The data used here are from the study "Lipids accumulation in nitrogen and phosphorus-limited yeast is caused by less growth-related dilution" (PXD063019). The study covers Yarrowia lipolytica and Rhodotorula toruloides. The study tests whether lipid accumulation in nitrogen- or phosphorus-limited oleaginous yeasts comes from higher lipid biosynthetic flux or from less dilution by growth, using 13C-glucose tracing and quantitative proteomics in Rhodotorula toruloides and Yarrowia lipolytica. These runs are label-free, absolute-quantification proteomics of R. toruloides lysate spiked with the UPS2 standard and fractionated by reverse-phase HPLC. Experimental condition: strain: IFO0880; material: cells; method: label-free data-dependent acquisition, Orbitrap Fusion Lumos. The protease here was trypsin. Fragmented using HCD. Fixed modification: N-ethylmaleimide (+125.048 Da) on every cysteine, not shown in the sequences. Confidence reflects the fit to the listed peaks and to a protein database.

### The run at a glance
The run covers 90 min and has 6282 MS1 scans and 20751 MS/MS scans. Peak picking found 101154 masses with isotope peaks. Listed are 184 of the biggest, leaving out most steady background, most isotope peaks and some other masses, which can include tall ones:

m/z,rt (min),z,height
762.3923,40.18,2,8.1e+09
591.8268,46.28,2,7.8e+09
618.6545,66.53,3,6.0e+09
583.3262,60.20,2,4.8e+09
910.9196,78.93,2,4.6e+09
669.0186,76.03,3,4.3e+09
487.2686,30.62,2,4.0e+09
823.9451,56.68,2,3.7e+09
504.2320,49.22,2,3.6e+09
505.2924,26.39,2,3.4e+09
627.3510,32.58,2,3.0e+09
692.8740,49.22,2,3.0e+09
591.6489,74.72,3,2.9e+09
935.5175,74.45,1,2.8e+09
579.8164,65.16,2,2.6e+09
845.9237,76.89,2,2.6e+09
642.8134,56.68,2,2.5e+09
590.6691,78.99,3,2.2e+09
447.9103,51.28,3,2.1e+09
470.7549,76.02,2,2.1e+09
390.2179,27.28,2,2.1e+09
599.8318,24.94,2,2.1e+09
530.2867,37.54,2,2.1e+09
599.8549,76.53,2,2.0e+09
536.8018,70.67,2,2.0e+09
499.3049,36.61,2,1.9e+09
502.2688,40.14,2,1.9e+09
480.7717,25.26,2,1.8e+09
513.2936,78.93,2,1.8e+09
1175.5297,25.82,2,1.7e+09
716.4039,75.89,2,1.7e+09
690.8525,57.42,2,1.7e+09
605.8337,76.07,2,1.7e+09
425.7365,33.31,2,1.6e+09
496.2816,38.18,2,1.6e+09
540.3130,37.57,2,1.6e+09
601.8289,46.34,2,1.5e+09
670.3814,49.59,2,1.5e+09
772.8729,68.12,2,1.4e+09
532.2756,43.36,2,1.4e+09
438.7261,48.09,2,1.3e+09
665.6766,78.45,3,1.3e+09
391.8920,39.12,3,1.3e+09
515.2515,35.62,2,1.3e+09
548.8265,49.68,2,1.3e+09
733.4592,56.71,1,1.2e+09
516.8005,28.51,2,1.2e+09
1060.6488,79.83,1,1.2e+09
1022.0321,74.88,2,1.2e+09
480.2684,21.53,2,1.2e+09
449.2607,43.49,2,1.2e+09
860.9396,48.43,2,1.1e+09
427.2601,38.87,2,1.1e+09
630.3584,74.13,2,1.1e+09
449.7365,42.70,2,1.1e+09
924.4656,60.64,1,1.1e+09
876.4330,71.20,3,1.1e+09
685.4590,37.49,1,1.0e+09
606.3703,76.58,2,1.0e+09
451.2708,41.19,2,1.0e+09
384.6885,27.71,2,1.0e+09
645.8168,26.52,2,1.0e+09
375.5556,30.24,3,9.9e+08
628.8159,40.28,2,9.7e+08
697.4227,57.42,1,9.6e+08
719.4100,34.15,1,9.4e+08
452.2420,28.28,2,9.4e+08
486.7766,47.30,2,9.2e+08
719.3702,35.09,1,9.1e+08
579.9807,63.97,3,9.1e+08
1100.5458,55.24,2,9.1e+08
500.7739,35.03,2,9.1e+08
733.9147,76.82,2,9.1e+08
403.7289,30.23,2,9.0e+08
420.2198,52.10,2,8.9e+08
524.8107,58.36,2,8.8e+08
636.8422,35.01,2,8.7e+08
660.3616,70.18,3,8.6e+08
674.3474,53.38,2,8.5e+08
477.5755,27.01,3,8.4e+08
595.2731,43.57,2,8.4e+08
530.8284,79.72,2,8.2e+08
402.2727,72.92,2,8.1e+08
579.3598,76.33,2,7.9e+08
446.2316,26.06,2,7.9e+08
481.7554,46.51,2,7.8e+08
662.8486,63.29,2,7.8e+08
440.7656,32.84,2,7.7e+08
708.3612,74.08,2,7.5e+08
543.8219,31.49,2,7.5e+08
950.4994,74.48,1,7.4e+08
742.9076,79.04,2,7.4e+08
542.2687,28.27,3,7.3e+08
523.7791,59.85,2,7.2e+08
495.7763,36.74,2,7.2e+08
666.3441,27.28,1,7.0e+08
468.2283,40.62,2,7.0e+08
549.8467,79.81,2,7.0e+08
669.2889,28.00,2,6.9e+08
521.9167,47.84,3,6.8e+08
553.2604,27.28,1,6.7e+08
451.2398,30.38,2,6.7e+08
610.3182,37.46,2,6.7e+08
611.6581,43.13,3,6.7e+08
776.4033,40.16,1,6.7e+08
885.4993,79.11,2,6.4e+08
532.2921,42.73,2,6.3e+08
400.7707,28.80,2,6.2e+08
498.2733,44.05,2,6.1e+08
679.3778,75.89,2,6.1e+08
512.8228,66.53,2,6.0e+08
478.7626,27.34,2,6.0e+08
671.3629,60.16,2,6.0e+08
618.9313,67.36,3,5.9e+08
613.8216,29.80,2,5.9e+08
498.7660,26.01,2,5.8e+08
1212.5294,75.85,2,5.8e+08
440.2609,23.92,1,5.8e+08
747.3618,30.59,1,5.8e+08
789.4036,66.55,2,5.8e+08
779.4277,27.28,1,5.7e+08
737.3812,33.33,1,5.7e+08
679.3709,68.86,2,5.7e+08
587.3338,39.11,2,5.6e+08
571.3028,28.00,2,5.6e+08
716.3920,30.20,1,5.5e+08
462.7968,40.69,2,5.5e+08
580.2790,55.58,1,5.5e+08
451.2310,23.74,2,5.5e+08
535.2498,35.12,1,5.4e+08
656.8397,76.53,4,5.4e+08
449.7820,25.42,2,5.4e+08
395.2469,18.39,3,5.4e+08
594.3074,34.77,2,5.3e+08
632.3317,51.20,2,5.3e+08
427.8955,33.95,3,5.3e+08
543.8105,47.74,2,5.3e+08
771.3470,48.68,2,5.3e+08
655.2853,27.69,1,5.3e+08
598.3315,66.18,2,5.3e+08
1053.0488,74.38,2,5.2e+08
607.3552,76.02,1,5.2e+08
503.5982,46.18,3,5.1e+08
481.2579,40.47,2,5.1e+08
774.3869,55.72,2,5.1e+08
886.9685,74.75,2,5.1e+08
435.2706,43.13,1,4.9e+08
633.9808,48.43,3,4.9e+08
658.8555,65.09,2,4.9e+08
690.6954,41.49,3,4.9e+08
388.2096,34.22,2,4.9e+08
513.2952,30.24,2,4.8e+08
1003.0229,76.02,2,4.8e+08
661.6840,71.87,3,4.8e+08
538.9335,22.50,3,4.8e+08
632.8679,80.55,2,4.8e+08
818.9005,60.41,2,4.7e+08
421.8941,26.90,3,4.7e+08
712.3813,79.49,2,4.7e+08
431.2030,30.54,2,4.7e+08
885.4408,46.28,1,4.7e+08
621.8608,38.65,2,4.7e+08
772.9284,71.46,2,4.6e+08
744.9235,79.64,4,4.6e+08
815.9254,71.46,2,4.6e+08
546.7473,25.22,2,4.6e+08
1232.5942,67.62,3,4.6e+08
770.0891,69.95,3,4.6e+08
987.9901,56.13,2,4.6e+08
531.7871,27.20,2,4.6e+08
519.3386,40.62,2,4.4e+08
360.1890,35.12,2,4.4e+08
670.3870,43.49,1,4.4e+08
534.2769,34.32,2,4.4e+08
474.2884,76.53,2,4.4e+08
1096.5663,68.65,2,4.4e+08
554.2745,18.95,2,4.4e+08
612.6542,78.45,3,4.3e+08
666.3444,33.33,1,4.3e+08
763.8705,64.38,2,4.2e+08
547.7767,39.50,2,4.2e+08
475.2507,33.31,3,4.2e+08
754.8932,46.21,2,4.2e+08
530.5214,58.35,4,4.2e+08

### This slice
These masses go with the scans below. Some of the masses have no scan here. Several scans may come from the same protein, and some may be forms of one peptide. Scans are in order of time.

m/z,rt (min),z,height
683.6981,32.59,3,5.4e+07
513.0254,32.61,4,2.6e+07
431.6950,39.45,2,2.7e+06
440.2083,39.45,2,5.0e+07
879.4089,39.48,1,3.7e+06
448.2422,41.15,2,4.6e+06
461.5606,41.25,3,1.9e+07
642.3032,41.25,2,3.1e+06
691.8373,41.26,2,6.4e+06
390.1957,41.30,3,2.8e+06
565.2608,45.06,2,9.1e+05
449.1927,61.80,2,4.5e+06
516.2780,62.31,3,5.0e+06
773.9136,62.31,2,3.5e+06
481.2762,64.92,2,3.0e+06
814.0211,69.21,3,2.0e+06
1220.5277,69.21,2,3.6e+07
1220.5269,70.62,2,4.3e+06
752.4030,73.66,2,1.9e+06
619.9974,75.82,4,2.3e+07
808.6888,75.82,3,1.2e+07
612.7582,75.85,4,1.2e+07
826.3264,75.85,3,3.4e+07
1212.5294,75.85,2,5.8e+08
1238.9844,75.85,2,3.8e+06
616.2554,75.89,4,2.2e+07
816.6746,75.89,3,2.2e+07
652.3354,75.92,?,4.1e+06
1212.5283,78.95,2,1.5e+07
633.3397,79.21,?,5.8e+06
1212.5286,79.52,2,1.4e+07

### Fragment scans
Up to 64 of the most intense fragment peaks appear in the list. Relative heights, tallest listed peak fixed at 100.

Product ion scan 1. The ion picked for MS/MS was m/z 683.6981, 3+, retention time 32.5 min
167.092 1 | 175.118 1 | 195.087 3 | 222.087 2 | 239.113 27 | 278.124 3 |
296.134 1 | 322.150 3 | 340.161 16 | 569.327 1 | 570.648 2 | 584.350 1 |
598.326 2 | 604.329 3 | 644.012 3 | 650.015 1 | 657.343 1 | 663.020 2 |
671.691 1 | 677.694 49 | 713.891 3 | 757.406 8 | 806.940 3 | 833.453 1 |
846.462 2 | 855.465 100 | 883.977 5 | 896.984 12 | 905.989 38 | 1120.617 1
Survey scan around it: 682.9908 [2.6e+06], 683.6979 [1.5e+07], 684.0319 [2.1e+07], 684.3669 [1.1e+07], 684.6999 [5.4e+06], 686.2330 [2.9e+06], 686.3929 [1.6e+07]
ID: THTPVSTSTPSGVGRPVNVR
Reliability: 90%
Source protein: Nup53/35/40-type RNA recognition motif-domain containing protein (AAT19DRAFT_12056, A0A2T0AF68)
Peak labels:
y17²⁺: 855.465
prec-H2O³⁺: 677.694
y18²⁺: 905.989
b2: 239.113
b3: 340.161
y18-H2O²⁺: 896.984
y15²⁺: 757.406
y16²⁺: 806.940
y18³⁺: 604.329
b3-H2O: 322.150
y14²⁺: 713.891
y17-H2O²⁺: 846.462
y17³⁺: 570.648
y11-NH3: 1120.617
y1: 175.118
y19³⁺: 650.015
y5: 584.350
y11²⁺: 569.327

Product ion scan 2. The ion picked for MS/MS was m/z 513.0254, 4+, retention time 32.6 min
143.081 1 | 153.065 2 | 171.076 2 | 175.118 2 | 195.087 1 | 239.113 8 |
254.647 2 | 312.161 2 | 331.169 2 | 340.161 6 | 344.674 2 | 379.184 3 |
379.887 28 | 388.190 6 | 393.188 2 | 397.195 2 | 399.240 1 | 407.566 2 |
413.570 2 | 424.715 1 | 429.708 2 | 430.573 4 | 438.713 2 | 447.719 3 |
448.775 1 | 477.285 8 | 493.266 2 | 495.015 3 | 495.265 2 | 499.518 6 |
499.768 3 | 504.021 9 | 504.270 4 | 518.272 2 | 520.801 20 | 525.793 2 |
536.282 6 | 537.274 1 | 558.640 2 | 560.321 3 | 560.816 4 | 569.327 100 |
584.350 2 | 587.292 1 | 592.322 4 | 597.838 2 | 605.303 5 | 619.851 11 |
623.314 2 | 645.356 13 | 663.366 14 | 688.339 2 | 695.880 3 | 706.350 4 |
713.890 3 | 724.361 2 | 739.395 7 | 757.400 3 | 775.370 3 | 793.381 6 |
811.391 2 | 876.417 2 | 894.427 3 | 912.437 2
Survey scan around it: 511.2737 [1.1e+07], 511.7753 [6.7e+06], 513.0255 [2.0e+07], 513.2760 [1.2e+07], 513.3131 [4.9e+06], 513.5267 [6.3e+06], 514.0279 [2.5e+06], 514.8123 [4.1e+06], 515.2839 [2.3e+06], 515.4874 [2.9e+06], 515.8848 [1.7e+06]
The same neutral mass as scan 1, at another charge and at about the same time. Shared peaks include scan 1's b2, b3, y1, y5, y11²⁺, y14²⁺ and y15²⁺.
ID: THTPVSTSTPSGVGRPVNVR
Reliability: 99%
Source protein: Nup53/35/40-type RNA recognition motif-domain containing protein (AAT19DRAFT_12056, A0A2T0AF68)
Peak labels:
y11²⁺: 569.327
y11³⁺: 379.887
y10²⁺: 520.801
y13²⁺: 663.366
y12²⁺: 619.851
y9²⁺: 477.285
b2: 239.113
b3: 340.161
b5: 536.282
b8-H2O: 793.381
b6-H2O: 605.303
y11-NH3²⁺: 560.816
b7-H2O: 706.350
y14²⁺: 713.890
y15²⁺: 757.400
y11-H2O²⁺: 560.321
b9-H2O²⁺: 447.719
b9-H2O: 894.427
b6: 623.314
y5: 584.350
y12³⁺: 413.570
b6²⁺: 312.161
b7: 724.361
y1: 175.118
b5-H2O: 518.272
b9: 912.437
b8-H2O²⁺: 397.195
b8: 811.391
y8²⁺: 448.775
y7²⁺: 399.240

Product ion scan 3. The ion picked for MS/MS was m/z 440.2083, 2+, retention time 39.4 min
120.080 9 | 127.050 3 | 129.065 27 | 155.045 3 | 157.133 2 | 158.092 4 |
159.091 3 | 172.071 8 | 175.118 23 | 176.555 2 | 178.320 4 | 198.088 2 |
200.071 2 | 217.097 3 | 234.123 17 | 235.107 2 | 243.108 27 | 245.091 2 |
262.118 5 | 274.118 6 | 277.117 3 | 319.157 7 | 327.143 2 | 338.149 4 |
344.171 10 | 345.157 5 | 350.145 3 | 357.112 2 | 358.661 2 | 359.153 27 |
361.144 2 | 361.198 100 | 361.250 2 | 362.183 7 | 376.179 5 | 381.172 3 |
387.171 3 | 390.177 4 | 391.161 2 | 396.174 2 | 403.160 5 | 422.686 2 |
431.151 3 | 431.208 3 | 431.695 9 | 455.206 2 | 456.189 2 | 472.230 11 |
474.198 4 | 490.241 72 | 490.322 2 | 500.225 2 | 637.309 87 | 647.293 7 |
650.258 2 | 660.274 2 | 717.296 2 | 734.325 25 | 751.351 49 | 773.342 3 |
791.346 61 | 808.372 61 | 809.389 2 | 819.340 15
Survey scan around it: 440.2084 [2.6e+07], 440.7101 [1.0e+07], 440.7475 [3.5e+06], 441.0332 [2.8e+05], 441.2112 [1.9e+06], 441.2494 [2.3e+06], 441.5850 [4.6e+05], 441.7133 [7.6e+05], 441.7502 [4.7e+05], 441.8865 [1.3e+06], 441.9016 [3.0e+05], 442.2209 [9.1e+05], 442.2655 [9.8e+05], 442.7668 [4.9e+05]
ID: AGNFEWR
Reliability: 99%
Source protein: BY PROTMAP: gi|472582824|gb|EMS20495.1| protein of caleosin family [Rhodosporidium toruloides NP11] gi|647402081|emb|CDR48389.1| RHTO0S17e02586g1_1 [Rhodosporidium toruloides] (FGENESH: predicted gene_13.45, A0A0K3CL38)
Peak labels:
y2: 361.198
y4: 637.309
y3: 490.241
y6: 808.372
y6-NH3: 791.346
y5: 751.351
b2: 129.065
b3: 243.108
y5-NH3: 734.325
y1: 175.118
internal NF-CO: 234.123
y3-H2O: 472.230
y2-NH3: 344.171
immonium F: 120.080
prec-NH3²⁺: 431.695
internal GN: 172.071
a4: 362.183
y4²⁺: 319.157
internal NF: 262.118
y5²⁺: 376.179
b4: 390.177
y1-NH3: 158.092
immonium W: 159.091
internal FE: 277.117
internal NFE: 391.161
y6-NH3²⁺: 396.174

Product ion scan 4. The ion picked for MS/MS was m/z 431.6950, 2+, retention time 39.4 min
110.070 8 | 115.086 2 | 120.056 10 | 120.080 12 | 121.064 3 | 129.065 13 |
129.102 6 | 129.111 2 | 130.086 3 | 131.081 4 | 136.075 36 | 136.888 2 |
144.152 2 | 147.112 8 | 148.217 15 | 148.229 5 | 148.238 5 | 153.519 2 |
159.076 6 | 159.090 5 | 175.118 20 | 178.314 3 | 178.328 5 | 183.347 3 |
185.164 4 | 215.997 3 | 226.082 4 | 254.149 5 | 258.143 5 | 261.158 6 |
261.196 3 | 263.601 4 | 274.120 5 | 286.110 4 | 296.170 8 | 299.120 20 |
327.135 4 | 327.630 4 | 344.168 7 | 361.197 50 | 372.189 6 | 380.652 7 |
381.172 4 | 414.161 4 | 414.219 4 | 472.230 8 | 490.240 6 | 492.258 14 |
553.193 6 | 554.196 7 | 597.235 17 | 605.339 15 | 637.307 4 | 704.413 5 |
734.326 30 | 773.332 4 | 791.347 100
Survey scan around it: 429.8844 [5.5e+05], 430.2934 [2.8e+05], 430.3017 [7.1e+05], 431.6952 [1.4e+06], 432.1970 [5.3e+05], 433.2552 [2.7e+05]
Relative to scan 3, this peptide measures about 17.03 Da lighter. The peaks in common include that scan's b2, y1, y2, y3 and y4. Moved by the same mass: that scan's b3 to 226.082, y5 to 734.326, y6 to 791.347.
ID: AGN(-nh3)FEWR
Reliability: 90%
Source protein: BY PROTMAP: gi|472582824|gb|EMS20495.1| protein of caleosin family [Rhodosporidium toruloides NP11] gi|647402081|emb|CDR48389.1| RHTO0S17e02586g1_1 [Rhodosporidium toruloides] (FGENESH: predicted gene_13.45, A0A0K3CL38)
Peak labels:
y6: 791.347
y2: 361.197
y5: 734.326
y1: 175.118
b2: 129.065
immonium F: 120.080
y3-H2O: 472.230
y2-NH3: 344.168
y3: 490.240
immonium W: 159.090
b3: 226.082
y4: 637.307
y6-H2O: 773.332

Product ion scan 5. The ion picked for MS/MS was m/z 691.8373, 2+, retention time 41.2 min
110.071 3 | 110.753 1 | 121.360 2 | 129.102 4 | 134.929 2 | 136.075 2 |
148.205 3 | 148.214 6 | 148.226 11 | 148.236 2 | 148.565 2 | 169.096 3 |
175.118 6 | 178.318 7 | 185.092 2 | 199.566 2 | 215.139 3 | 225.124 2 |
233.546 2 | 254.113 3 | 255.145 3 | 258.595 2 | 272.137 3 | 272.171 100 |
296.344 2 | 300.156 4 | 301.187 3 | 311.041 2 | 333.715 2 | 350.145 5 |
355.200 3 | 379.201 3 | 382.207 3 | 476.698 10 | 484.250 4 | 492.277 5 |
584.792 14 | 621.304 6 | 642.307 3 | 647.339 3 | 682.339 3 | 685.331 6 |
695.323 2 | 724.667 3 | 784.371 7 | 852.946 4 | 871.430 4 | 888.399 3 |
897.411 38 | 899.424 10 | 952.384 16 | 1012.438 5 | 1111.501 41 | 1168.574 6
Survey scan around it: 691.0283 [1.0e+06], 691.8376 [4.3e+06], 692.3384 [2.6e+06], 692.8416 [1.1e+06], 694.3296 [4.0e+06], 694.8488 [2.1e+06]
ID: VDPSSLYHPDPR
Reliability: 99%
Source protein: Actin-related protein 2/3 complex subunit 5 (FGENESH: predicted gene_13.24, A0A0K3CMY7)
Peak labels:
y2: 272.171
b10: 1111.501
y10²⁺: 584.792
b8: 899.424
y6: 784.371
y10: 1168.574
y5: 621.304
internal PSSLYH: 685.331
y1: 175.118
internal HPD: 350.145
y4: 484.250
a8: 871.430
y2-NH3: 255.145
immonium H: 110.071
y11²⁺: 642.307
internal PS: 185.092
immonium Y: 136.075

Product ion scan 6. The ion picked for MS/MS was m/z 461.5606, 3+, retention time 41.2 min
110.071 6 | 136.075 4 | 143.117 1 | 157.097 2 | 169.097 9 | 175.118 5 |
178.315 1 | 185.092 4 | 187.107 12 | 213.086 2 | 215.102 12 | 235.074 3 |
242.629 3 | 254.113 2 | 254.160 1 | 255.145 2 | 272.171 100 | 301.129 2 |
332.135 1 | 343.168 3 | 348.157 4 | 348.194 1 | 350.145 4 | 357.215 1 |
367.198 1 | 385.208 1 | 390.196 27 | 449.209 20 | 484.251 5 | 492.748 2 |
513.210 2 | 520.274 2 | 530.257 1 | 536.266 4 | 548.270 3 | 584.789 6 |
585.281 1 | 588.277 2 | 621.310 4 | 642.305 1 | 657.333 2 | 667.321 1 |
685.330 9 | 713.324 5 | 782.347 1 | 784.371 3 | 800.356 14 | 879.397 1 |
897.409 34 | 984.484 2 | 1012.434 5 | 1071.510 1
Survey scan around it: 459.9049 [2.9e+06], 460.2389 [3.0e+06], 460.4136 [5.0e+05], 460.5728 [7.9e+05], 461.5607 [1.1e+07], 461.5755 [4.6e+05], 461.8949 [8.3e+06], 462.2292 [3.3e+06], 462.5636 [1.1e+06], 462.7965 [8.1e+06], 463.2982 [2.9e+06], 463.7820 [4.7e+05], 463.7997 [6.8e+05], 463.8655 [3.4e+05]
Same neutral mass as scan 5, at another charge and at about the same time. Shared peaks include that scan's y1, y2, y4, y5, y6, y10²⁺ and y11²⁺.
ID: VDPSSLYHPDPR
Reliability: 99%
Source protein: Actin-related protein 2/3 complex subunit 5 (FGENESH: predicted gene_13.24, A0A0K3CMY7)
Peak labels:
y2: 272.171
y10³⁺: 390.196
a2: 187.107
b2: 215.102
internal PSSLYH: 685.330
y10²⁺: 584.789
immonium H: 110.071
y1: 175.118
y4: 484.251
y9²⁺: 536.266
y5: 621.310
internal HPD: 350.145
internal PS: 185.092
immonium Y: 136.075
y4²⁺: 242.629
internal PSSLY: 548.270
y6: 784.371
internal PS-CO: 157.097
internal YHPD: 513.210
y8²⁺: 492.748
internal YH: 301.129
y8: 984.484
y2-NH3: 255.145
internal DP: 213.086
y9: 1071.510
y2-H2O: 254.160
internal PSSL: 385.208
y11²⁺: 642.305

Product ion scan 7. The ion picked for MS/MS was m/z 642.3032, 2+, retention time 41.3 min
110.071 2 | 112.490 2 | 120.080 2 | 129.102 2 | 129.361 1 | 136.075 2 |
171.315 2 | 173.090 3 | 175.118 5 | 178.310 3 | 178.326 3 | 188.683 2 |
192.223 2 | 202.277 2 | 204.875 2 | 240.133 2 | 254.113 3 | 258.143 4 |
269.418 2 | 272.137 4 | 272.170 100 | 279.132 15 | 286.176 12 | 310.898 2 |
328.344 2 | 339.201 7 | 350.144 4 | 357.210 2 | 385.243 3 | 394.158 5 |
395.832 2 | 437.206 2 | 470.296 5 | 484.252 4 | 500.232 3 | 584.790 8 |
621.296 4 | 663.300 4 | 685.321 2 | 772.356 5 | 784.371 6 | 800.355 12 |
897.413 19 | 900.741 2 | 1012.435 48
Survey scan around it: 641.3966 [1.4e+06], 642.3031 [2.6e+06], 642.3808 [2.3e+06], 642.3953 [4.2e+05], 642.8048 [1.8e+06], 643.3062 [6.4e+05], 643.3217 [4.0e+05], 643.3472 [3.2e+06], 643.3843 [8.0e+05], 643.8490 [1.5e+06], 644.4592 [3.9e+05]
Against scan 6, this peptide measures about 99.07 Da lighter. The two peak together, so the shorter may have broken off the longer in the ion source. Recurring here: scan 6's y1, y2, y4, y6 and y10²⁺.
ID: DPSSLYHPDPR
Reliability: 98%
Source protein: Actin-related protein 2/3 complex subunit 5 (FGENESH: predicted gene_13.24, A0A0K3CMY7)
Peak labels:
y2: 272.170
b9: 1012.435
b8: 897.413
b7: 800.355
y10²⁺: 584.790
y6: 784.371
y1: 175.118
a7: 772.356
b6: 663.300
y4: 484.252
internal HPD: 350.144
b5: 500.232
immonium Y: 136.075
immonium H: 110.071

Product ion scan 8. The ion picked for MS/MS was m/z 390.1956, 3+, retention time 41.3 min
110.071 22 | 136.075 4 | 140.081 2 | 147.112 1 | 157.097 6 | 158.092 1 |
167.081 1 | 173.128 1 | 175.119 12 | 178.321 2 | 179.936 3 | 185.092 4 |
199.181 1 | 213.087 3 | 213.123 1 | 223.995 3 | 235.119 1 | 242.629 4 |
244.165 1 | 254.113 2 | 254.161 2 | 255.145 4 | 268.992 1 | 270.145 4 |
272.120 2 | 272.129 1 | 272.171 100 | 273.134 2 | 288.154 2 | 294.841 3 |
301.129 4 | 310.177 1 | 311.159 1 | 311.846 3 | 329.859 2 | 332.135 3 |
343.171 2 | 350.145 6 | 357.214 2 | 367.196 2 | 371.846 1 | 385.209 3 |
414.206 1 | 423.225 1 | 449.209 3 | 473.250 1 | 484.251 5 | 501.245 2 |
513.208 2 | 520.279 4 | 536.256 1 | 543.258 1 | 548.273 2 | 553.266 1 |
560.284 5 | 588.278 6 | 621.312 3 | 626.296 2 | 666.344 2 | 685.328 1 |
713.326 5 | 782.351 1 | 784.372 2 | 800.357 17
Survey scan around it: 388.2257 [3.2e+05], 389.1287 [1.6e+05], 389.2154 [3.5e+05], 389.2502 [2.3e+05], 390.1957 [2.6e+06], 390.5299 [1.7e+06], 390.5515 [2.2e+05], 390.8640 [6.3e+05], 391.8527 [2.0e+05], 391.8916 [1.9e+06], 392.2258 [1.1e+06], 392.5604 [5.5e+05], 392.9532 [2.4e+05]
Relative to scan 7, the neutral mass is about 115.03 Da lighter. The peaks in common include scan 7's y1, y2, y4 and y6. Shifted by that mass: that scan's b5 to 385.209 (b4 here), b6 to 548.273 (b5 here), b7 to 685.328 (b6 here).
ID: PSSLYHPDPR
Reliability: 99%
Source protein: Actin-related protein 2/3 complex subunit 5 (FGENESH: predicted gene_13.24, A0A0K3CMY7)
Peak labels:
y2: 272.171
immonium H: 110.071
y1: 175.119
internal HPD: 350.145
a2: 157.097
y4: 484.251
y4²⁺: 242.629
a5: 520.279
immonium Y: 136.075
internal SSL-H2O: 270.145
y2-NH3: 255.145
b2: 185.092
internal YH: 301.129
y5: 621.312
b4: 385.209
b8²⁺: 449.209
internal PD: 213.087
internal YHPD: 513.208
y6: 784.372
b3-H2O: 254.113
internal YH-CO: 273.134
y2-H2O: 254.161
internal SLYH: 501.245
b5: 548.273
b4-H2O: 367.196
b6²⁺: 343.171
internal SSL: 288.154
a4: 357.214
b3: 272.120
y5²⁺: 311.159
b6: 685.328
b2-H2O: 167.081
internal HP: 235.119
y9²⁺: 536.256
y1-NH3: 158.092

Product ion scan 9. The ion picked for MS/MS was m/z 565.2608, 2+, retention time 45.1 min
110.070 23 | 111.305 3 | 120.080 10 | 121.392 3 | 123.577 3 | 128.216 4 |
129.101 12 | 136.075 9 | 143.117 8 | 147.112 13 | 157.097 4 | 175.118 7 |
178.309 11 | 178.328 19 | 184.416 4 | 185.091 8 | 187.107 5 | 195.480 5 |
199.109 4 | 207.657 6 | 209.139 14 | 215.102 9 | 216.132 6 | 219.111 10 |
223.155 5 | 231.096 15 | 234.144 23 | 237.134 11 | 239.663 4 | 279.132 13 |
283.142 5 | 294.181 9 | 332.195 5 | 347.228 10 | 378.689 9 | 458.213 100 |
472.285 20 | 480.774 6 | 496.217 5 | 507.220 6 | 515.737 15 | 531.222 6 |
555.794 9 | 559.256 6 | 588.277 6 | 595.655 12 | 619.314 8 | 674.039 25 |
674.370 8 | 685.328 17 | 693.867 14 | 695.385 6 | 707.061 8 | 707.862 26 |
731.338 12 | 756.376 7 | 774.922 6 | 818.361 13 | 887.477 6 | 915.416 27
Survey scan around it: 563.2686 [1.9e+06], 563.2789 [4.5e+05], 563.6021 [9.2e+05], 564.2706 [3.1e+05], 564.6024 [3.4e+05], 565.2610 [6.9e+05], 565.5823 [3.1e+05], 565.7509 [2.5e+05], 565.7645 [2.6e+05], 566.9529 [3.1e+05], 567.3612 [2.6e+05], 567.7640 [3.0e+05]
Relative to scan 6, this peptide measures about 253.15 Da lighter. The peaks in common include that scan's b2. Shifted by that mass, divided by the ion's charge: scan 6's y4 to 231.096 (y2 here), y6 to 531.222 (y4 here), y8 to 731.338 (y6 here), y9 to 818.361 (y7 here), y10²⁺ to 458.213 (y8²⁺ here).
ID: VDPSSLYHPD
Reliability: 99%
Source protein: Actin-related protein 2/3 complex subunit 5 (FGENESH: predicted gene_13.24, A0A0K3CMY7)
Peak labels:
y8²⁺: 458.213
y8: 915.416
immonium H: 110.070
internal PSSLYH: 685.328
y2: 231.096
y9²⁺: 515.737
y7: 818.361
y6: 731.338
immonium Y: 136.075
b2: 215.102
y4: 531.222
a2: 187.107

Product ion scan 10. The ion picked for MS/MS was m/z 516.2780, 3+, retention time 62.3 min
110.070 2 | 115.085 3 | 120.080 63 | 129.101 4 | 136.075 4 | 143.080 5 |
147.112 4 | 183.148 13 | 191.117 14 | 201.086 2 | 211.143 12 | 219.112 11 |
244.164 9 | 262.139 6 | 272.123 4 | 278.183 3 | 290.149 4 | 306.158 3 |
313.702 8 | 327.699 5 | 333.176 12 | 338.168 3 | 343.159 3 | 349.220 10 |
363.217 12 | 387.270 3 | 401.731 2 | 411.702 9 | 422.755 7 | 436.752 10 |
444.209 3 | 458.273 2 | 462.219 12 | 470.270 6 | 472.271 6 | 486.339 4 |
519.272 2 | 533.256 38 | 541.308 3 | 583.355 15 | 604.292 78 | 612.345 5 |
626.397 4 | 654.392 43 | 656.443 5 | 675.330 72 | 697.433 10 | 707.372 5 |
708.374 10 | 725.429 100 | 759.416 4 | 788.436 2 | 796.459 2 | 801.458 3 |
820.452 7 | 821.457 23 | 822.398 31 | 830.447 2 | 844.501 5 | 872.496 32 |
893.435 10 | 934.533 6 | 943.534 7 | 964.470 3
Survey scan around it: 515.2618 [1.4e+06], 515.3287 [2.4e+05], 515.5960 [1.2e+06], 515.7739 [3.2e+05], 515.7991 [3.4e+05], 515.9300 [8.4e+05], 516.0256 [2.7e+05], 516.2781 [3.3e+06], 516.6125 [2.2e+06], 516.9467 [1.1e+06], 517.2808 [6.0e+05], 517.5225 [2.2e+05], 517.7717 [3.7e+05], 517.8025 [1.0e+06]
ID: ARELLAAFAAAEADK
Reliability: 99%
Source protein: Phosphoglycerate mutase family protein (AAT19DRAFT_9949, A0A2T0A1F5)
Peak labels:
b7: 725.429
y6: 604.292
y7: 675.330
immonium F: 120.080
b6: 654.392
y5: 533.256
b8: 872.496
y8: 822.398
b5: 583.355
internal AF-CO: 191.117
b7²⁺: 363.217
y3: 333.176
y4: 462.219
internal AF: 219.112
b8²⁺: 436.752
y9: 893.435
a7: 697.433
y8²⁺: 411.702
b9: 943.534
y2: 262.139
b4: 470.270
b9²⁺: 472.271
a8: 844.501
internal AA: 143.080
b6²⁺: 327.699
a6: 626.397
y1-H2O: 129.101
y1: 147.112
internal AAF: 290.149
internal AAE: 272.123
internal AA-CO: 115.085
y10: 964.470
y7²⁺: 338.168
y4-H2O: 444.209
internal AAAE: 343.159
internal AE: 201.086

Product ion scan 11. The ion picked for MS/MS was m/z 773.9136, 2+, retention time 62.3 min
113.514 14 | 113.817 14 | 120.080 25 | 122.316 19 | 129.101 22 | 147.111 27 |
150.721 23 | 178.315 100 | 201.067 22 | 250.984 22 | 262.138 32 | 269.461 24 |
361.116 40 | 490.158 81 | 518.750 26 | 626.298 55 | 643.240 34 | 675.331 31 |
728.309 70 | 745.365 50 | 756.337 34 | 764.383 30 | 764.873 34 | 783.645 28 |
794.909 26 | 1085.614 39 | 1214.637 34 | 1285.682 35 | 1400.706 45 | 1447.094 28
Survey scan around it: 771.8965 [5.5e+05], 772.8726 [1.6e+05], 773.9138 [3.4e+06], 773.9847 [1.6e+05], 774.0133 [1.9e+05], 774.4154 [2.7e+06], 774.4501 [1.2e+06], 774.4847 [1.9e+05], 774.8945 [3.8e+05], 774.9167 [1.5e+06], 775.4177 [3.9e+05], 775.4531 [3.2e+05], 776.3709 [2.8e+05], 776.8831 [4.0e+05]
The same neutral mass as scan 10, in a different charge state and at about the same time. Recurring here: scan 10's y1, y2 and y7.
ID: ARELLAAFAAAEADK
Reliability: 90%
Source protein: Phosphoglycerate mutase family protein (AAT19DRAFT_9949, A0A2T0A1F5)
Peak labels:
b14: 1400.706
b11: 1085.614
b13: 1285.682
b12: 1214.637
y2: 262.138
y7: 675.331
y1: 147.111
immonium F: 120.080
y1-H2O: 129.101

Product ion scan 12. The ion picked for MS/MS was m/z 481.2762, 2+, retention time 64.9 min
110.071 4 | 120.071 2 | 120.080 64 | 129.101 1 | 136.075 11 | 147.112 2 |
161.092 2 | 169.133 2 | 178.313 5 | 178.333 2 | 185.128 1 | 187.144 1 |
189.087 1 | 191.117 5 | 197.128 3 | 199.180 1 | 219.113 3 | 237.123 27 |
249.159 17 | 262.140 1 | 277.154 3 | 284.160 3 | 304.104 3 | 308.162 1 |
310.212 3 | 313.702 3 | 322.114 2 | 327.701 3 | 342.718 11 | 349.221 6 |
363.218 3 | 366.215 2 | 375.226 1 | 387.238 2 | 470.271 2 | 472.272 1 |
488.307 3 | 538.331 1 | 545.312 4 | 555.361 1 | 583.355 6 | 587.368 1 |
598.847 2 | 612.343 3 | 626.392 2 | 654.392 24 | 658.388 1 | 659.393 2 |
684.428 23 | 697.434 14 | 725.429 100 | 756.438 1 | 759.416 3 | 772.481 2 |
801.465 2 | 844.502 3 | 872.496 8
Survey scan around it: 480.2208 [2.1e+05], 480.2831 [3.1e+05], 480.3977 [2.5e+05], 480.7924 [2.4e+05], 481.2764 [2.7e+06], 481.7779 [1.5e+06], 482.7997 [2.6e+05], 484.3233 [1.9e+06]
Compared with scan 10, the neutral mass is about 585.27 Da lighter. The peaks in common include that scan's b4, b5, b6, b6²⁺, b7, b7²⁺ and b8. Moved by the same mass: that scan's y8 to 237.123 (y2 here), y9 to 308.162 (y3 here).
ID: ARELLAAFA
Reliability: 98%
Source protein: Phosphoglycerate mutase family protein (AAT19DRAFT_9949, A0A2T0A1F5)
Peak labels:
b7: 725.429
immonium F: 120.080
y2: 237.123
b6: 654.392
a7: 697.434
b8: 872.496
b5: 583.355
b7²⁺: 363.218
y2-H2O: 219.113
a8: 844.502
b6²⁺: 327.701
b4: 470.271
a5: 555.361
y3: 308.162
prec-H2O²⁺: 472.272
internal LA: 185.128

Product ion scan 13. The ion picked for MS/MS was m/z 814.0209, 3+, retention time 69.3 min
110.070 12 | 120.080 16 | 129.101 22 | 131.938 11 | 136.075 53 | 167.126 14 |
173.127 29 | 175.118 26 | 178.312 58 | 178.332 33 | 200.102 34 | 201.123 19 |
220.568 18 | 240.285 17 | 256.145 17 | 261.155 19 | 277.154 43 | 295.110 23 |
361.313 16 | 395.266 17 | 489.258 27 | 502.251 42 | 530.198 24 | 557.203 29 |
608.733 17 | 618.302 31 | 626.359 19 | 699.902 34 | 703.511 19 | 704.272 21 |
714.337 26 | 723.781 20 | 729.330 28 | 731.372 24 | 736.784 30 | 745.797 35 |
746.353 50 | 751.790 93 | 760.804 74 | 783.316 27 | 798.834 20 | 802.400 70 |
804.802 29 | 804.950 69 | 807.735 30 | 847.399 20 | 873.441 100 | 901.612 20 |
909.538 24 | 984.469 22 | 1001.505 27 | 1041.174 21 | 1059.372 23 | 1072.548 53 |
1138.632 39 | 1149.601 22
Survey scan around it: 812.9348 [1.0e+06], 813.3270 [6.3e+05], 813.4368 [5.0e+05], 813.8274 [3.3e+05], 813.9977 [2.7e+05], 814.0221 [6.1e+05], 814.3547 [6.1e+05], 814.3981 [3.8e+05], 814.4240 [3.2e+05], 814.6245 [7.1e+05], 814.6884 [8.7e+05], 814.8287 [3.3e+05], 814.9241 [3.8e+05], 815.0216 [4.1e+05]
ID: M(ox)FDFFGNDSYQAQAAQDVQNK
Reliability: 90%
Source protein: Phosphoglycerate mutase family protein (AAT19DRAFT_9949, A0A2T0A1F5)
Peak labels:
y8: 873.441
y7: 802.400
y10: 1072.548
immonium Y: 136.075
b4: 557.203
y9: 1001.505
y6-NH3: 714.337
y6: 731.372
b2: 295.110
b9-H2O: 1059.372
y1-H2O: 129.101
y9-NH3: 984.469
b5: 704.272
y2: 261.155
immonium F: 120.080

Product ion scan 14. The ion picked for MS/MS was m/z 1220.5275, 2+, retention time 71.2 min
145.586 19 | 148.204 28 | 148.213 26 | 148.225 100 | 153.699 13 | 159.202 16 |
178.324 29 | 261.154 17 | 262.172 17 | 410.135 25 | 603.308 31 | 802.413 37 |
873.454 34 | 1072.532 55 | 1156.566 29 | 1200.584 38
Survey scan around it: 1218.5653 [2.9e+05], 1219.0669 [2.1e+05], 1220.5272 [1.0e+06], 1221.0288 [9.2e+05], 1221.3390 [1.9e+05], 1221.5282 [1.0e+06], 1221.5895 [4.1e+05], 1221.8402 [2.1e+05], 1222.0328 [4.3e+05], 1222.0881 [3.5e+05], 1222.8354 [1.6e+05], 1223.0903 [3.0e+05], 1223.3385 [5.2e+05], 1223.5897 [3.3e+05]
The same neutral mass as scan 13, in a different charge state, but 2 min later. Shared peaks include scan 13's y2, y7, y8 and y10.
ID: M(ox)FDFFGNDSYQAQAAQDVQNK
Reliability: 90%
Source protein: Phosphoglycerate mutase family protein (AAT19DRAFT_9949, A0A2T0A1F5)
Peak labels:
y10: 1072.532
y11: 1200.584
y7: 802.413
y8: 873.454
y5: 603.308
b3: 410.135
y2: 261.154

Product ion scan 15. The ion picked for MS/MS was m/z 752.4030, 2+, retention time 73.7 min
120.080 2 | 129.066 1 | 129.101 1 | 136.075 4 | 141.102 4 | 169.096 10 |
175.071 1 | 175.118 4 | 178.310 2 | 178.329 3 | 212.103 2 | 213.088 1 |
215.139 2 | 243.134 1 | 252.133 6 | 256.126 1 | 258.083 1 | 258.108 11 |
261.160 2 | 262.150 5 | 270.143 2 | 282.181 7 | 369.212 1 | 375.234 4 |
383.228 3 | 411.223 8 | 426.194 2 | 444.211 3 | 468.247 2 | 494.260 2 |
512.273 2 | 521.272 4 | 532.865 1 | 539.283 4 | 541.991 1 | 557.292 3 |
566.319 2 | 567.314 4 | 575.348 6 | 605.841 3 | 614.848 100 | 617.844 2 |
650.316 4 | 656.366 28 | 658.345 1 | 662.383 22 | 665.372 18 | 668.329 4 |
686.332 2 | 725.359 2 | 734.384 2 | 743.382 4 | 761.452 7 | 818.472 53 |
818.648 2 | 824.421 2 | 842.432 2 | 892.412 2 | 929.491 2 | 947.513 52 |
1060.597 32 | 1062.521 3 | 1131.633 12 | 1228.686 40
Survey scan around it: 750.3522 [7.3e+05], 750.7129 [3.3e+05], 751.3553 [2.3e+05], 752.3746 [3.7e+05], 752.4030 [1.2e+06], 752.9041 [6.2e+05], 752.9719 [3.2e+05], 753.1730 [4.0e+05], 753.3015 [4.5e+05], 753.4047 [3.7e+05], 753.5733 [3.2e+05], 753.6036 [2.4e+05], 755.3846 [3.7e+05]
ID: SSTPALEGVSSLLSR
Reliability: 99%
Source protein: BY PROTMAP: gi|472585803|gb|EMS23345.1| inosine/uridine-preferring nucleoside hydrolase [Rhodosporidium toruloides NP11] gi|647395803|emb|CDR37513.1| RHTO0S02e15830g1_1 [Rhodosporidium toruloides] (FGENESH: predicted gene_5.8, A0A0K3CDE1)
Peak labels:
y12²⁺: 614.848
y8: 818.472
y9: 947.513
y12: 1228.686
y10: 1060.597
y13-H2O²⁺: 656.366
y6: 662.383
y13²⁺: 665.372
y11: 1131.633
b3-H2O: 258.108
internal PA: 169.096
internal PALE: 411.223
internal PAL: 282.181
y7: 761.452
internal TPA-H2O: 252.133
y5: 575.348
y2: 262.150
b7-H2O: 668.329
internal PA-CO: 141.102
y1: 175.118
b6-H2O: 539.283
internal PALEGV: 567.314
y3: 375.234
b5: 444.211
y12-H2O²⁺: 605.841
internal TPAL: 383.228
b6: 557.292
internal TPA: 270.143
b9-H2O: 824.421
b5-H2O: 426.194
b7: 686.332
b9: 842.432
internal LE-CO: 215.139
internal PALEG: 468.247
y11²⁺: 566.319
b2: 175.071
internal LE: 243.134

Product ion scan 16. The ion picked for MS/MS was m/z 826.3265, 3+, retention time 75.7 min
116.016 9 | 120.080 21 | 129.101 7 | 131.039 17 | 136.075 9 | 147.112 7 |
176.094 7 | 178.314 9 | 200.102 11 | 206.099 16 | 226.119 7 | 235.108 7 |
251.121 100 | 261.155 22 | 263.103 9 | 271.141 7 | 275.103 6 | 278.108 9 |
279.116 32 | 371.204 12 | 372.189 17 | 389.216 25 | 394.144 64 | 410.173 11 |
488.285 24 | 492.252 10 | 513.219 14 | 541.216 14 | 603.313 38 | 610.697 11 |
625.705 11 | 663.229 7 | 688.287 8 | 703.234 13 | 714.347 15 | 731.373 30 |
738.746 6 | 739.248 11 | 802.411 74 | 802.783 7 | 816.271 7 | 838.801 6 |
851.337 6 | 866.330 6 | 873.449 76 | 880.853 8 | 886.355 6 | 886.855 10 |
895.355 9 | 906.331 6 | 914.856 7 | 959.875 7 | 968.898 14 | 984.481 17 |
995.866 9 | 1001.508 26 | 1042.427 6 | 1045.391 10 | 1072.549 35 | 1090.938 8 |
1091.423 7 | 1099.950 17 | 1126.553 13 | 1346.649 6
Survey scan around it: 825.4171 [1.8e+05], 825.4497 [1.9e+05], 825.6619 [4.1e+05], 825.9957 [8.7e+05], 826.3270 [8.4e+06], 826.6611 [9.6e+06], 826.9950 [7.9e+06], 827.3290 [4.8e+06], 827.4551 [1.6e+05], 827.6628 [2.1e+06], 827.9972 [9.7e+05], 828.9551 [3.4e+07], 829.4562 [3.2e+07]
Against scan 13, the neutral mass is about 36.92 Da heavier. Shared peaks include scan 13's y2, y6, y7, y8, y9 and y10.
ID: MFDFFGNDSYQAQAAQDVQNK with an iron(III) ion in place of three protons (+52.911 Da); the site is not settled
Reliability: 90%
Source protein: Phosphoglycerate mutase family protein (AAT19DRAFT_9949, A0A2T0A1F5)
Peak labels:
a2: 251.121
y8: 873.449
y7: 802.411
b3: 394.144
y5: 603.313
y10: 1072.549
b2: 279.116
y6: 731.373
y9: 1001.508
y3: 389.216
y4: 488.285
y2: 261.155
immonium F: 120.080
y19²⁺: 1099.950
y3-NH3: 372.189
y9-NH3: 984.481
y6-NH3: 714.347
a4: 513.219
b4: 541.216
y17²⁺: 968.898
y3-H2O: 371.204
internal FDF: 410.173
internal QA: 200.102
y16-NH3²⁺: 886.855
y9-H2O²⁺: 492.252
internal FD: 263.103
y16²⁺: 895.355
immonium Y: 136.075
b5: 688.287
y19-H2O²⁺: 1090.938
y17-H2O²⁺: 959.875
y19-NH3²⁺: 1091.423
internal FD-CO: 235.108
y1-H2O: 129.101
internal AQA: 271.141
y1: 147.112
y16-H2O²⁺: 886.355
y18²⁺: 1042.427
y12-NH3: 1346.649

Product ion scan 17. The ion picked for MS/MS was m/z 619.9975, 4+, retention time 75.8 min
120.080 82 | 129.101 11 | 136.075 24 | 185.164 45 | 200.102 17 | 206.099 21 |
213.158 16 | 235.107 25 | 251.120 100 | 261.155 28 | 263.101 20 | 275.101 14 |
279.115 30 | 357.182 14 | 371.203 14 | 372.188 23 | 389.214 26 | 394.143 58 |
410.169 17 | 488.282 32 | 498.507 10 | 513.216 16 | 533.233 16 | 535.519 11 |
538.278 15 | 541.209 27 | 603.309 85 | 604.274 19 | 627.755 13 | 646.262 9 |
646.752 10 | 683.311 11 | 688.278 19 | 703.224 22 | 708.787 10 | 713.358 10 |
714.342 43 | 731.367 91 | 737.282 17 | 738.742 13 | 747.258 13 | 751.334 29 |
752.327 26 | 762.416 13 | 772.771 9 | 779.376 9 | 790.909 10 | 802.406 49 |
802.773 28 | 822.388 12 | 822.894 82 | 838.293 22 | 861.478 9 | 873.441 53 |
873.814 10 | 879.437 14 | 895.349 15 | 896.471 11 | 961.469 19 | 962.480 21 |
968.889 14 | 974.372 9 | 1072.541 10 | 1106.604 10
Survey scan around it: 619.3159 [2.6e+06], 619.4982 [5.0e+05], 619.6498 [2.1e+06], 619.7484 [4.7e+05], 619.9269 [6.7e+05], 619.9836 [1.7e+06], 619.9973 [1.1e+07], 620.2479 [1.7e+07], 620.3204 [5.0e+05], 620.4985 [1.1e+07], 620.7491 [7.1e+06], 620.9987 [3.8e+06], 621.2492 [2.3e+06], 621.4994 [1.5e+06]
The same neutral mass and time as scan 16, whose y4, y5, y6, y7, y8, y10, y16²⁺ and y17²⁺ recur. So this is probably the same peptide, though this scan can't settle it alone.
ID: unassigned

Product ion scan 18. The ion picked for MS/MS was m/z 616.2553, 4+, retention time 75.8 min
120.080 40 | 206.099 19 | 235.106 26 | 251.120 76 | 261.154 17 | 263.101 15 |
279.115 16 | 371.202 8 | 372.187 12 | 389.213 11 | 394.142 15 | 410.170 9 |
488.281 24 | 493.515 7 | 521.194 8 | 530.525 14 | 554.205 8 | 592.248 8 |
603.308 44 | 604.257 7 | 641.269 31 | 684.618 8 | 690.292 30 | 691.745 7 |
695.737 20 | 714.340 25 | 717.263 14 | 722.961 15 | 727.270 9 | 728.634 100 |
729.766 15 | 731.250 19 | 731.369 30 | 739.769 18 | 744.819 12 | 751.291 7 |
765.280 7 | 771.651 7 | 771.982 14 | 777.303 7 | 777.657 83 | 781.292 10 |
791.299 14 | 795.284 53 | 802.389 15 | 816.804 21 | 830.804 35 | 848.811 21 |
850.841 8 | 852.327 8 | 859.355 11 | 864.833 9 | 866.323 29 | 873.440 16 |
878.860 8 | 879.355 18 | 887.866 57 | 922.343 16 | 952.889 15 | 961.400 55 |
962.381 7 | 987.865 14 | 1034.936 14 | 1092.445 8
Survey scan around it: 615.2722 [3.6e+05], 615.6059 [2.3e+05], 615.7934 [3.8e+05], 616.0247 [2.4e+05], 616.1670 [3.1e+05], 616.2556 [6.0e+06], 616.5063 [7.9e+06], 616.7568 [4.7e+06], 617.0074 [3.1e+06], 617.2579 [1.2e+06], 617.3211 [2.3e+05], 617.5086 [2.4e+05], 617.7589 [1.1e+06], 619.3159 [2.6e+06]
Against scan 16, this peptide measures about 14.97 Da lighter. Shared peaks include that scan's b2, b3, y2, y3, y4, y5, y6 and y8. Moved by the same mass, divided by the ion's charge: that scan's y16²⁺ to 887.866, y17²⁺ to 961.400, y18²⁺ to 1034.936, y19²⁺ to 1092.445.
ID: MFDFFGNDSYQAQAAQDVQNK with a calcium ion in place of two protons (+37.947 Da); the site is not settled
Reliability: 90%
Source protein: Phosphoglycerate mutase family protein (AAT19DRAFT_9949, A0A2T0A1F5)
Peak labels:
a2: 251.120
y16²⁺: 887.866
y17²⁺: 961.400
y5: 603.308
immonium F: 120.080
y6: 731.369
y6-NH3: 714.340
y4: 488.281
y16-NH3²⁺: 879.355
y2: 261.154
b2: 279.115
y8: 873.440
y17-NH3²⁺: 952.889
b3: 394.142
y18²⁺: 1034.936
y3-NH3: 372.187
y3: 389.213
internal FDF: 410.170
y16-H2O²⁺: 878.860
y19²⁺: 1092.445
y3-H2O: 371.202
y15-NH3²⁺: 850.841

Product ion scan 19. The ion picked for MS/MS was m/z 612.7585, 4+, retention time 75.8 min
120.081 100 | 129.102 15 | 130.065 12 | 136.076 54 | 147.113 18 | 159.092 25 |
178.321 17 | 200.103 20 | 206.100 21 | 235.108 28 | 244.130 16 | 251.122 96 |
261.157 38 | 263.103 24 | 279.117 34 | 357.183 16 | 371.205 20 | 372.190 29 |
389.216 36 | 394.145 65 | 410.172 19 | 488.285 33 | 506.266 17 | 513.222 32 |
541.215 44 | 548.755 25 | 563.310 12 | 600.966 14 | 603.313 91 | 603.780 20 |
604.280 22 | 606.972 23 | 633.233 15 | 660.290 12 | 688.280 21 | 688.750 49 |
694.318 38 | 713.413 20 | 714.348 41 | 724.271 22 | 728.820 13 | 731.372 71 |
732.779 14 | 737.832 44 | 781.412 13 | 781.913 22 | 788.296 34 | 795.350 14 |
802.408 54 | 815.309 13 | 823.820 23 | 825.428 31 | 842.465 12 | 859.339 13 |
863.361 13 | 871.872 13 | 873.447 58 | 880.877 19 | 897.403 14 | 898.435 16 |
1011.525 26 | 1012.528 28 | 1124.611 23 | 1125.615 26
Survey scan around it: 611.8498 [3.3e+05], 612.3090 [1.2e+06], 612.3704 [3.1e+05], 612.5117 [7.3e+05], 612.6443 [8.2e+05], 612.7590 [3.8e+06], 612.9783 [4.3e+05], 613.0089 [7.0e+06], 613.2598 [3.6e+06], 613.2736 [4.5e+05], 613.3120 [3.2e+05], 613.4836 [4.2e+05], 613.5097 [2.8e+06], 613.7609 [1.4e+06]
ID: none found

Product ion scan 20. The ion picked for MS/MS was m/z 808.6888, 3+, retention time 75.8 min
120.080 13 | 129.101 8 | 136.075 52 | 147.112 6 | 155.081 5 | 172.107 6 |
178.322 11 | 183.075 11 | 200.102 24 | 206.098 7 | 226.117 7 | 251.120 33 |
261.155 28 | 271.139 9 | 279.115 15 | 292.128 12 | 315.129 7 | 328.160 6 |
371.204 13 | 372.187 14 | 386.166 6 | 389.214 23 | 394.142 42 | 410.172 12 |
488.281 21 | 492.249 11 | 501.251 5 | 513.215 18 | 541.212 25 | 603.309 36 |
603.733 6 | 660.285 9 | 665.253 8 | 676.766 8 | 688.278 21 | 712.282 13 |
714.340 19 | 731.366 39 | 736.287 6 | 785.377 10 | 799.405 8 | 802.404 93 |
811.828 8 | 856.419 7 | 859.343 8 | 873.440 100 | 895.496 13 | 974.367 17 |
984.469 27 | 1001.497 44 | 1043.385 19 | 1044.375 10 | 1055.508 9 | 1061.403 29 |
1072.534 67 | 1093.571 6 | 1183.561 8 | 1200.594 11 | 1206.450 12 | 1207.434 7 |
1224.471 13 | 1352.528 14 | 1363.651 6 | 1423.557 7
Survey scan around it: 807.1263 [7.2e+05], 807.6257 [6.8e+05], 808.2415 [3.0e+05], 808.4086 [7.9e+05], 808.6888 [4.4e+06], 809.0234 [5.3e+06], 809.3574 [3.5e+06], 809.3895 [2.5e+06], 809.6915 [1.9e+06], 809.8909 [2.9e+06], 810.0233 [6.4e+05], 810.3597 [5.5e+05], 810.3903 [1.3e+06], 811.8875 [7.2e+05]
Against scan 14, this peptide measures about 16.00 Da lighter. Recurring here: scan 14's y2, y5, y7, y8, y10 and y11. Moved by the same mass: that scan's b3 to 394.142.
ID: MFDFFGNDSYQAQAAQDVQNK
Reliability: 99%
Source protein: Phosphoglycerate mutase family protein (AAT19DRAFT_9949, A0A2T0A1F5)
Peak labels:
y8: 873.440
y7: 802.404
y10: 1072.534
immonium Y: 136.075
y9: 1001.497
b3: 394.142
y6: 731.366
y5: 603.309
a2: 251.120
b9: 1061.403
y2: 261.155
y9-NH3: 984.469
b4: 541.212
internal QA: 200.102
y3: 389.214
b5: 688.278
y4: 488.281
y6-NH3: 714.340
b9-H2O: 1043.385
a4: 513.215
b8: 974.367
b2: 279.115
y3-NH3: 372.187
b11: 1352.528
b10: 1224.471
y3-H2O: 371.204
immonium F: 120.080
internal YQ: 292.128
b10-H2O: 1206.450
internal FDF: 410.172
y11: 1200.594
y9-H2O²⁺: 492.249
b9-NH3: 1044.375
y7-NH3: 785.377
internal AQA: 271.139
y10-NH3: 1055.508
a5: 660.285
y11-NH3: 1183.561
y1-H2O: 129.101
b7: 859.343
b12: 1423.557
b10-NH3: 1207.434
y8-NH3: 856.419
internal AQD: 315.129
internal QAQ: 328.160
y1: 147.112
internal QA-CO: 172.107
y12: 1363.651
internal AAQD: 386.166
y9²⁺: 501.251

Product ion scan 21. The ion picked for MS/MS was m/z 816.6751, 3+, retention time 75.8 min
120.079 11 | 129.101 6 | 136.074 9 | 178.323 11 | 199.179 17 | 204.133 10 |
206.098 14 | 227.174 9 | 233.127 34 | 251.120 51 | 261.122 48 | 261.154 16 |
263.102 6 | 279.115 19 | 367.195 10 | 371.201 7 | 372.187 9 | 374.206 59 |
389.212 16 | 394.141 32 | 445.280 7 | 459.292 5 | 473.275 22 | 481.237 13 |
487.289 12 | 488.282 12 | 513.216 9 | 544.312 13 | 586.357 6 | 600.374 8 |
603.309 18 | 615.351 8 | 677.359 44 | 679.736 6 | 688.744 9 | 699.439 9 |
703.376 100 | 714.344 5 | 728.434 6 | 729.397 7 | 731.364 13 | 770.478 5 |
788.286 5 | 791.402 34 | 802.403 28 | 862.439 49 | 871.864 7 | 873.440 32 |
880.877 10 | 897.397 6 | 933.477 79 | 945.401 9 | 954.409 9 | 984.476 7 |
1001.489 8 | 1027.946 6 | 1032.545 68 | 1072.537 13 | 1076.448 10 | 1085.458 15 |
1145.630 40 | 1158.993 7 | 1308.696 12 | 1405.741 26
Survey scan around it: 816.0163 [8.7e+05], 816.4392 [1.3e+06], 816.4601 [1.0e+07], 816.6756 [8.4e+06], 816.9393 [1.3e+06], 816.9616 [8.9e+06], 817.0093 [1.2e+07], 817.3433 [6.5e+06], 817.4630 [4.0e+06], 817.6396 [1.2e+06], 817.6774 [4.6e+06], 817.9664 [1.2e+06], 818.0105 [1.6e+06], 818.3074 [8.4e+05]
Compared with scan 20, the neutral mass is about 23.96 Da heavier. Shared peaks include scan 20's y3, y4, y5, y6, y7, y8, y9 and y10.
ID: MFDFFGNDSYQAQAAQDVQNK with an aluminium ion in place of three protons (+23.958 Da); the site is not settled
Reliability: 90%
Source protein: Phosphoglycerate mutase family protein (AAT19DRAFT_9949, A0A2T0A1F5)
Peak labels:
a2: 251.120
b3: 394.141
y8: 873.440
y7: 802.403
b2: 279.115
y5: 603.309
y3: 389.212
y2: 261.154
y19²⁺: 1085.458
y6: 731.364
y10: 1072.537
y4: 488.282
immonium F: 120.079
y19-H2O²⁺: 1076.448
y16²⁺: 880.877
y17²⁺: 954.409
y17-H2O²⁺: 945.401
y3-NH3: 372.187
immonium Y: 136.074
y9: 1001.489
y20²⁺: 1158.993
y16-H2O²⁺: 871.864
y3-H2O: 371.201
y9-NH3: 984.476
y18²⁺: 1027.946
y1-H2O: 129.101
y6-NH3: 714.344

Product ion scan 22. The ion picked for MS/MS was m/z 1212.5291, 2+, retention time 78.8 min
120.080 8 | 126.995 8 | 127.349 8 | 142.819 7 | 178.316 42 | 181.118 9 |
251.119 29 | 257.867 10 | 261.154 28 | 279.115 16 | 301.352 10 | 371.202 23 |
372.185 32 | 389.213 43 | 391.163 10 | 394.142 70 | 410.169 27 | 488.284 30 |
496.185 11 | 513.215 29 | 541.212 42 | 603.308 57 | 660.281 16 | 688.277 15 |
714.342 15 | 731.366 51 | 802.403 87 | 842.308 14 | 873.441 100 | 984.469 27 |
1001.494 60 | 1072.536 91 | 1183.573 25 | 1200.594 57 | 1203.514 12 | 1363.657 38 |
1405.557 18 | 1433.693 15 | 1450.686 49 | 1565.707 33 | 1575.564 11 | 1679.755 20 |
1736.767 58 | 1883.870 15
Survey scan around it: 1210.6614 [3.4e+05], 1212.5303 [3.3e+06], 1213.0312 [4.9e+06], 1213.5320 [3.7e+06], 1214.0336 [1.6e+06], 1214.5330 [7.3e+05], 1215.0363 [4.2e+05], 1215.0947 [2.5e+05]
Same neutral mass as scan 20, at another charge, but 3 min later. Recurring here: that scan's y5, y6, y7, y8, y9, y10, y11 and y12.
ID: MFDFFGNDSYQAQAAQDVQNK
Reliability: 99%
Source protein: Phosphoglycerate mutase family protein (AAT19DRAFT_9949, A0A2T0A1F5)
Peak labels:
y8: 873.441
y10: 1072.536
y7: 802.403
b3: 394.142
y9: 1001.494
y16: 1736.767
y5: 603.308
y11: 1200.594
y6: 731.366
y13: 1450.686
y3: 389.213
b4: 541.212
y12: 1363.657
y14: 1565.707
y3-NH3: 372.185
y4: 488.284
a4: 513.215
a2: 251.119
y2: 261.154
y9-NH3: 984.469
internal FDF: 410.169
y11-NH3: 1183.573
y3-H2O: 371.202
y15: 1679.755
b12-H2O: 1405.557
b2: 279.115
a5: 660.281
y6-NH3: 714.342
b5: 688.277
b7-NH3: 842.308
prec-H2O²⁺: 1203.514
immonium F: 120.080

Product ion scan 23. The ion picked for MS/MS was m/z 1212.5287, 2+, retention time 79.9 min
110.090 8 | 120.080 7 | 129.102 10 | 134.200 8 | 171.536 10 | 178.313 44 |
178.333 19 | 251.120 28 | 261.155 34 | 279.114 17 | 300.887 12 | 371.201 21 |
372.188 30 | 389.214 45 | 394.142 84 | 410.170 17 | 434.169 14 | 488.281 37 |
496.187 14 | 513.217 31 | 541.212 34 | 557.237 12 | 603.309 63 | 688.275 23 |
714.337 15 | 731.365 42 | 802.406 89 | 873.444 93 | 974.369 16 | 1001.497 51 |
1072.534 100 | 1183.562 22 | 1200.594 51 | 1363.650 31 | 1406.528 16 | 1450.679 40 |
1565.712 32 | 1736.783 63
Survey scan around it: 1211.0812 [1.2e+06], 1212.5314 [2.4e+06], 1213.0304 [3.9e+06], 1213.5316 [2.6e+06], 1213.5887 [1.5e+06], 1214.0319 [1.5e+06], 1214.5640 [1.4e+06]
The same precursor as scan 22. The peaks in common include scan 22's y8, y9, y10, y11, y12, y13, y14 and y16.
ID: MFDFFGNDSYQAQAAQDVQNK
Reliability: 99%
Source protein: Phosphoglycerate mutase family protein (AAT19DRAFT_9949, A0A2T0A1F5)
Peak labels:
y10: 1072.534
y8: 873.444
y7: 802.406
b3: 394.142
y16: 1736.783
y5: 603.309
y9: 1001.497
y11: 1200.594
y3: 389.214
y6: 731.365
y13: 1450.679
y4: 488.281
y2: 261.155
b4: 541.212
y14: 1565.712
y12: 1363.650
a4: 513.217
y3-NH3: 372.188
a2: 251.120
b5: 688.275
y11-NH3: 1183.562
y3-H2O: 371.201
internal FDF: 410.170
b2: 279.114
b8: 974.369
b12-NH3: 1406.528
y6-NH3: 714.337
internal FGND: 434.169
internal FDFF: 557.237
y1-H2O: 129.102
immonium F: 120.080

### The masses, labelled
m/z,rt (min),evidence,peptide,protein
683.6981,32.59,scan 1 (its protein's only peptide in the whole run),THTPVSTSTPSGVGRPVNVR,Nup53/35/40-type RNA recognition motif-domain containing protein (A0A2T0AF68) (rests on one peptide)
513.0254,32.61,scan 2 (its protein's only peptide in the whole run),THTPVSTSTPSGVGRPVNVR,Nup53/35/40-type RNA recognition motif-domain containing protein (A0A2T0AF68) (rests on one peptide)
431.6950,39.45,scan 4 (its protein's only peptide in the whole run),AGN(-nh3)FEWR,BY PROTMAP: gi|472582824|gb|EMS20495.1| protein of caleosin family [Rhodosporidium toruloides NP11] gi|647402081|emb|CDR48389.1| RHTO0S17e02586g1_1 [Rhodosporidium toruloides] (A0A0K3CL38) (rests on one peptide)
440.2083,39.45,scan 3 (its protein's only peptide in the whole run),AGNFEWR,BY PROTMAP: gi|472582824|gb|EMS20495.1| protein of caleosin family [Rhodosporidium toruloides NP11] gi|647402081|emb|CDR48389.1| RHTO0S17e02586g1_1 [Rhodosporidium toruloides] (A0A0K3CL38) (rests on one peptide)
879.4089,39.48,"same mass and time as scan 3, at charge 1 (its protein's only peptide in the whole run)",AGNFEWR,BY PROTMAP: gi|472582824|gb|EMS20495.1| protein of caleosin family [Rhodosporidium toruloides NP11] gi|647402081|emb|CDR48389.1| RHTO0S17e02586g1_1 [Rhodosporidium toruloides] (A0A0K3CL38) (rests on one peptide)
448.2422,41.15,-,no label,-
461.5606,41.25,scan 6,VDPSSLYHPDPR,Actin-related protein 2/3 complex subunit 5 (A0A0K3CMY7)
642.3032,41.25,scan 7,DPSSLYHPDPR,Actin-related protein 2/3 complex subunit 5 (A0A0K3CMY7)
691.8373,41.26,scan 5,VDPSSLYHPDPR,Actin-related protein 2/3 complex subunit 5 (A0A0K3CMY7)
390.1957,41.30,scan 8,PSSLYHPDPR,Actin-related protein 2/3 complex subunit 5 (A0A0K3CMY7)
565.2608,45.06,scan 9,VDPSSLYHPD,Actin-related protein 2/3 complex subunit 5 (A0A0K3CMY7)
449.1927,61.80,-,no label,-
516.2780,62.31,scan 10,ARELLAAFAAAEADK,Phosphoglycerate mutase family protein (A0A2T0A1F5)
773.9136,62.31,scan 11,ARELLAAFAAAEADK,Phosphoglycerate mutase family protein (A0A2T0A1F5)
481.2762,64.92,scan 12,ARELLAAFA,Phosphoglycerate mutase family protein (A0A2T0A1F5)
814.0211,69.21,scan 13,M(ox)FDFFGNDSYQAQAAQDVQNK,Phosphoglycerate mutase family protein (A0A2T0A1F5)
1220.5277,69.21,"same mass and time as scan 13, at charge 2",M(ox)FDFFGNDSYQAQAAQDVQNK,Phosphoglycerate mutase family protein (A0A2T0A1F5)
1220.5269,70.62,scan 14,M(ox)FDFFGNDSYQAQAAQDVQNK,Phosphoglycerate mutase family protein (A0A2T0A1F5)
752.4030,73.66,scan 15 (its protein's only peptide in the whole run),SSTPALEGVSSLLSR,BY PROTMAP: gi|472585803|gb|EMS23345.1| inosine/uridine-preferring nucleoside hydrolase [Rhodosporidium toruloides NP11] gi|647395803|emb|CDR37513.1| RHTO0S02e15830g1_1 [Rhodosporidium toruloides] (A0A0K3CDE1) (rests on one peptide)
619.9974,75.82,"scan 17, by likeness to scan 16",MFDFFGNDSYQAQAAQDVQNK with an iron(III) ion in place of three protons (+52.911 Da) (unlocalised),Phosphoglycerate mutase family protein (A0A2T0A1F5)
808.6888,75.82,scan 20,MFDFFGNDSYQAQAAQDVQNK,Phosphoglycerate mutase family protein (A0A2T0A1F5)
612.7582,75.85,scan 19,no label,-
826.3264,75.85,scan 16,MFDFFGNDSYQAQAAQDVQNK + an iron(III) ion in place of three protons (+52.911 Da) (site open),Phosphoglycerate mutase family protein (A0A2T0A1F5)
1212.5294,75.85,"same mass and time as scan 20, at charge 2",MFDFFGNDSYQAQAAQDVQNK,Phosphoglycerate mutase family protein (A0A2T0A1F5)
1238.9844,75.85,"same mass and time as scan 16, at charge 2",MFDFFGNDSYQAQAAQDVQNK + an iron(III) ion in place of three protons (+52.911 Da) (site open),Phosphoglycerate mutase family protein (A0A2T0A1F5)
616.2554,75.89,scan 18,"MFDFFGNDSYQAQAAQDVQNK, carrying a calcium ion in place of two protons (+37.947 Da) at an undetermined site",Phosphoglycerate mutase family protein (A0A2T0A1F5)
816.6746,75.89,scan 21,MFDFFGNDSYQAQAAQDVQNK with an aluminium ion in place of three protons (+23.958 Da); the site is not settled,Phosphoglycerate mutase family protein (A0A2T0A1F5)
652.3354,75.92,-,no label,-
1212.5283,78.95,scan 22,MFDFFGNDSYQAQAAQDVQNK,Phosphoglycerate mutase family protein (A0A2T0A1F5)
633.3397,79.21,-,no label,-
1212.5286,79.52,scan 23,MFDFFGNDSYQAQAAQDVQNK,Phosphoglycerate mutase family protein (A0A2T0A1F5)

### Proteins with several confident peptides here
- Scans 5, 6, 7, 8 and 9: 4 peptides of Actin-related protein 2/3 complex subunit 5 (FGENESH: predicted gene_13.24, A0A0K3CMY7). These scans cover residues 26-37 of its 168 residues.
- Scans 10, 11, 12, 13, 14, 16, 18, 20, 21, 22 and 23: 3 peptides of Phosphoglycerate mutase family protein (AAT19DRAFT_9949, A0A2T0A1F5). These scans cover residues 1-21 and 59-73 of its 105 residues.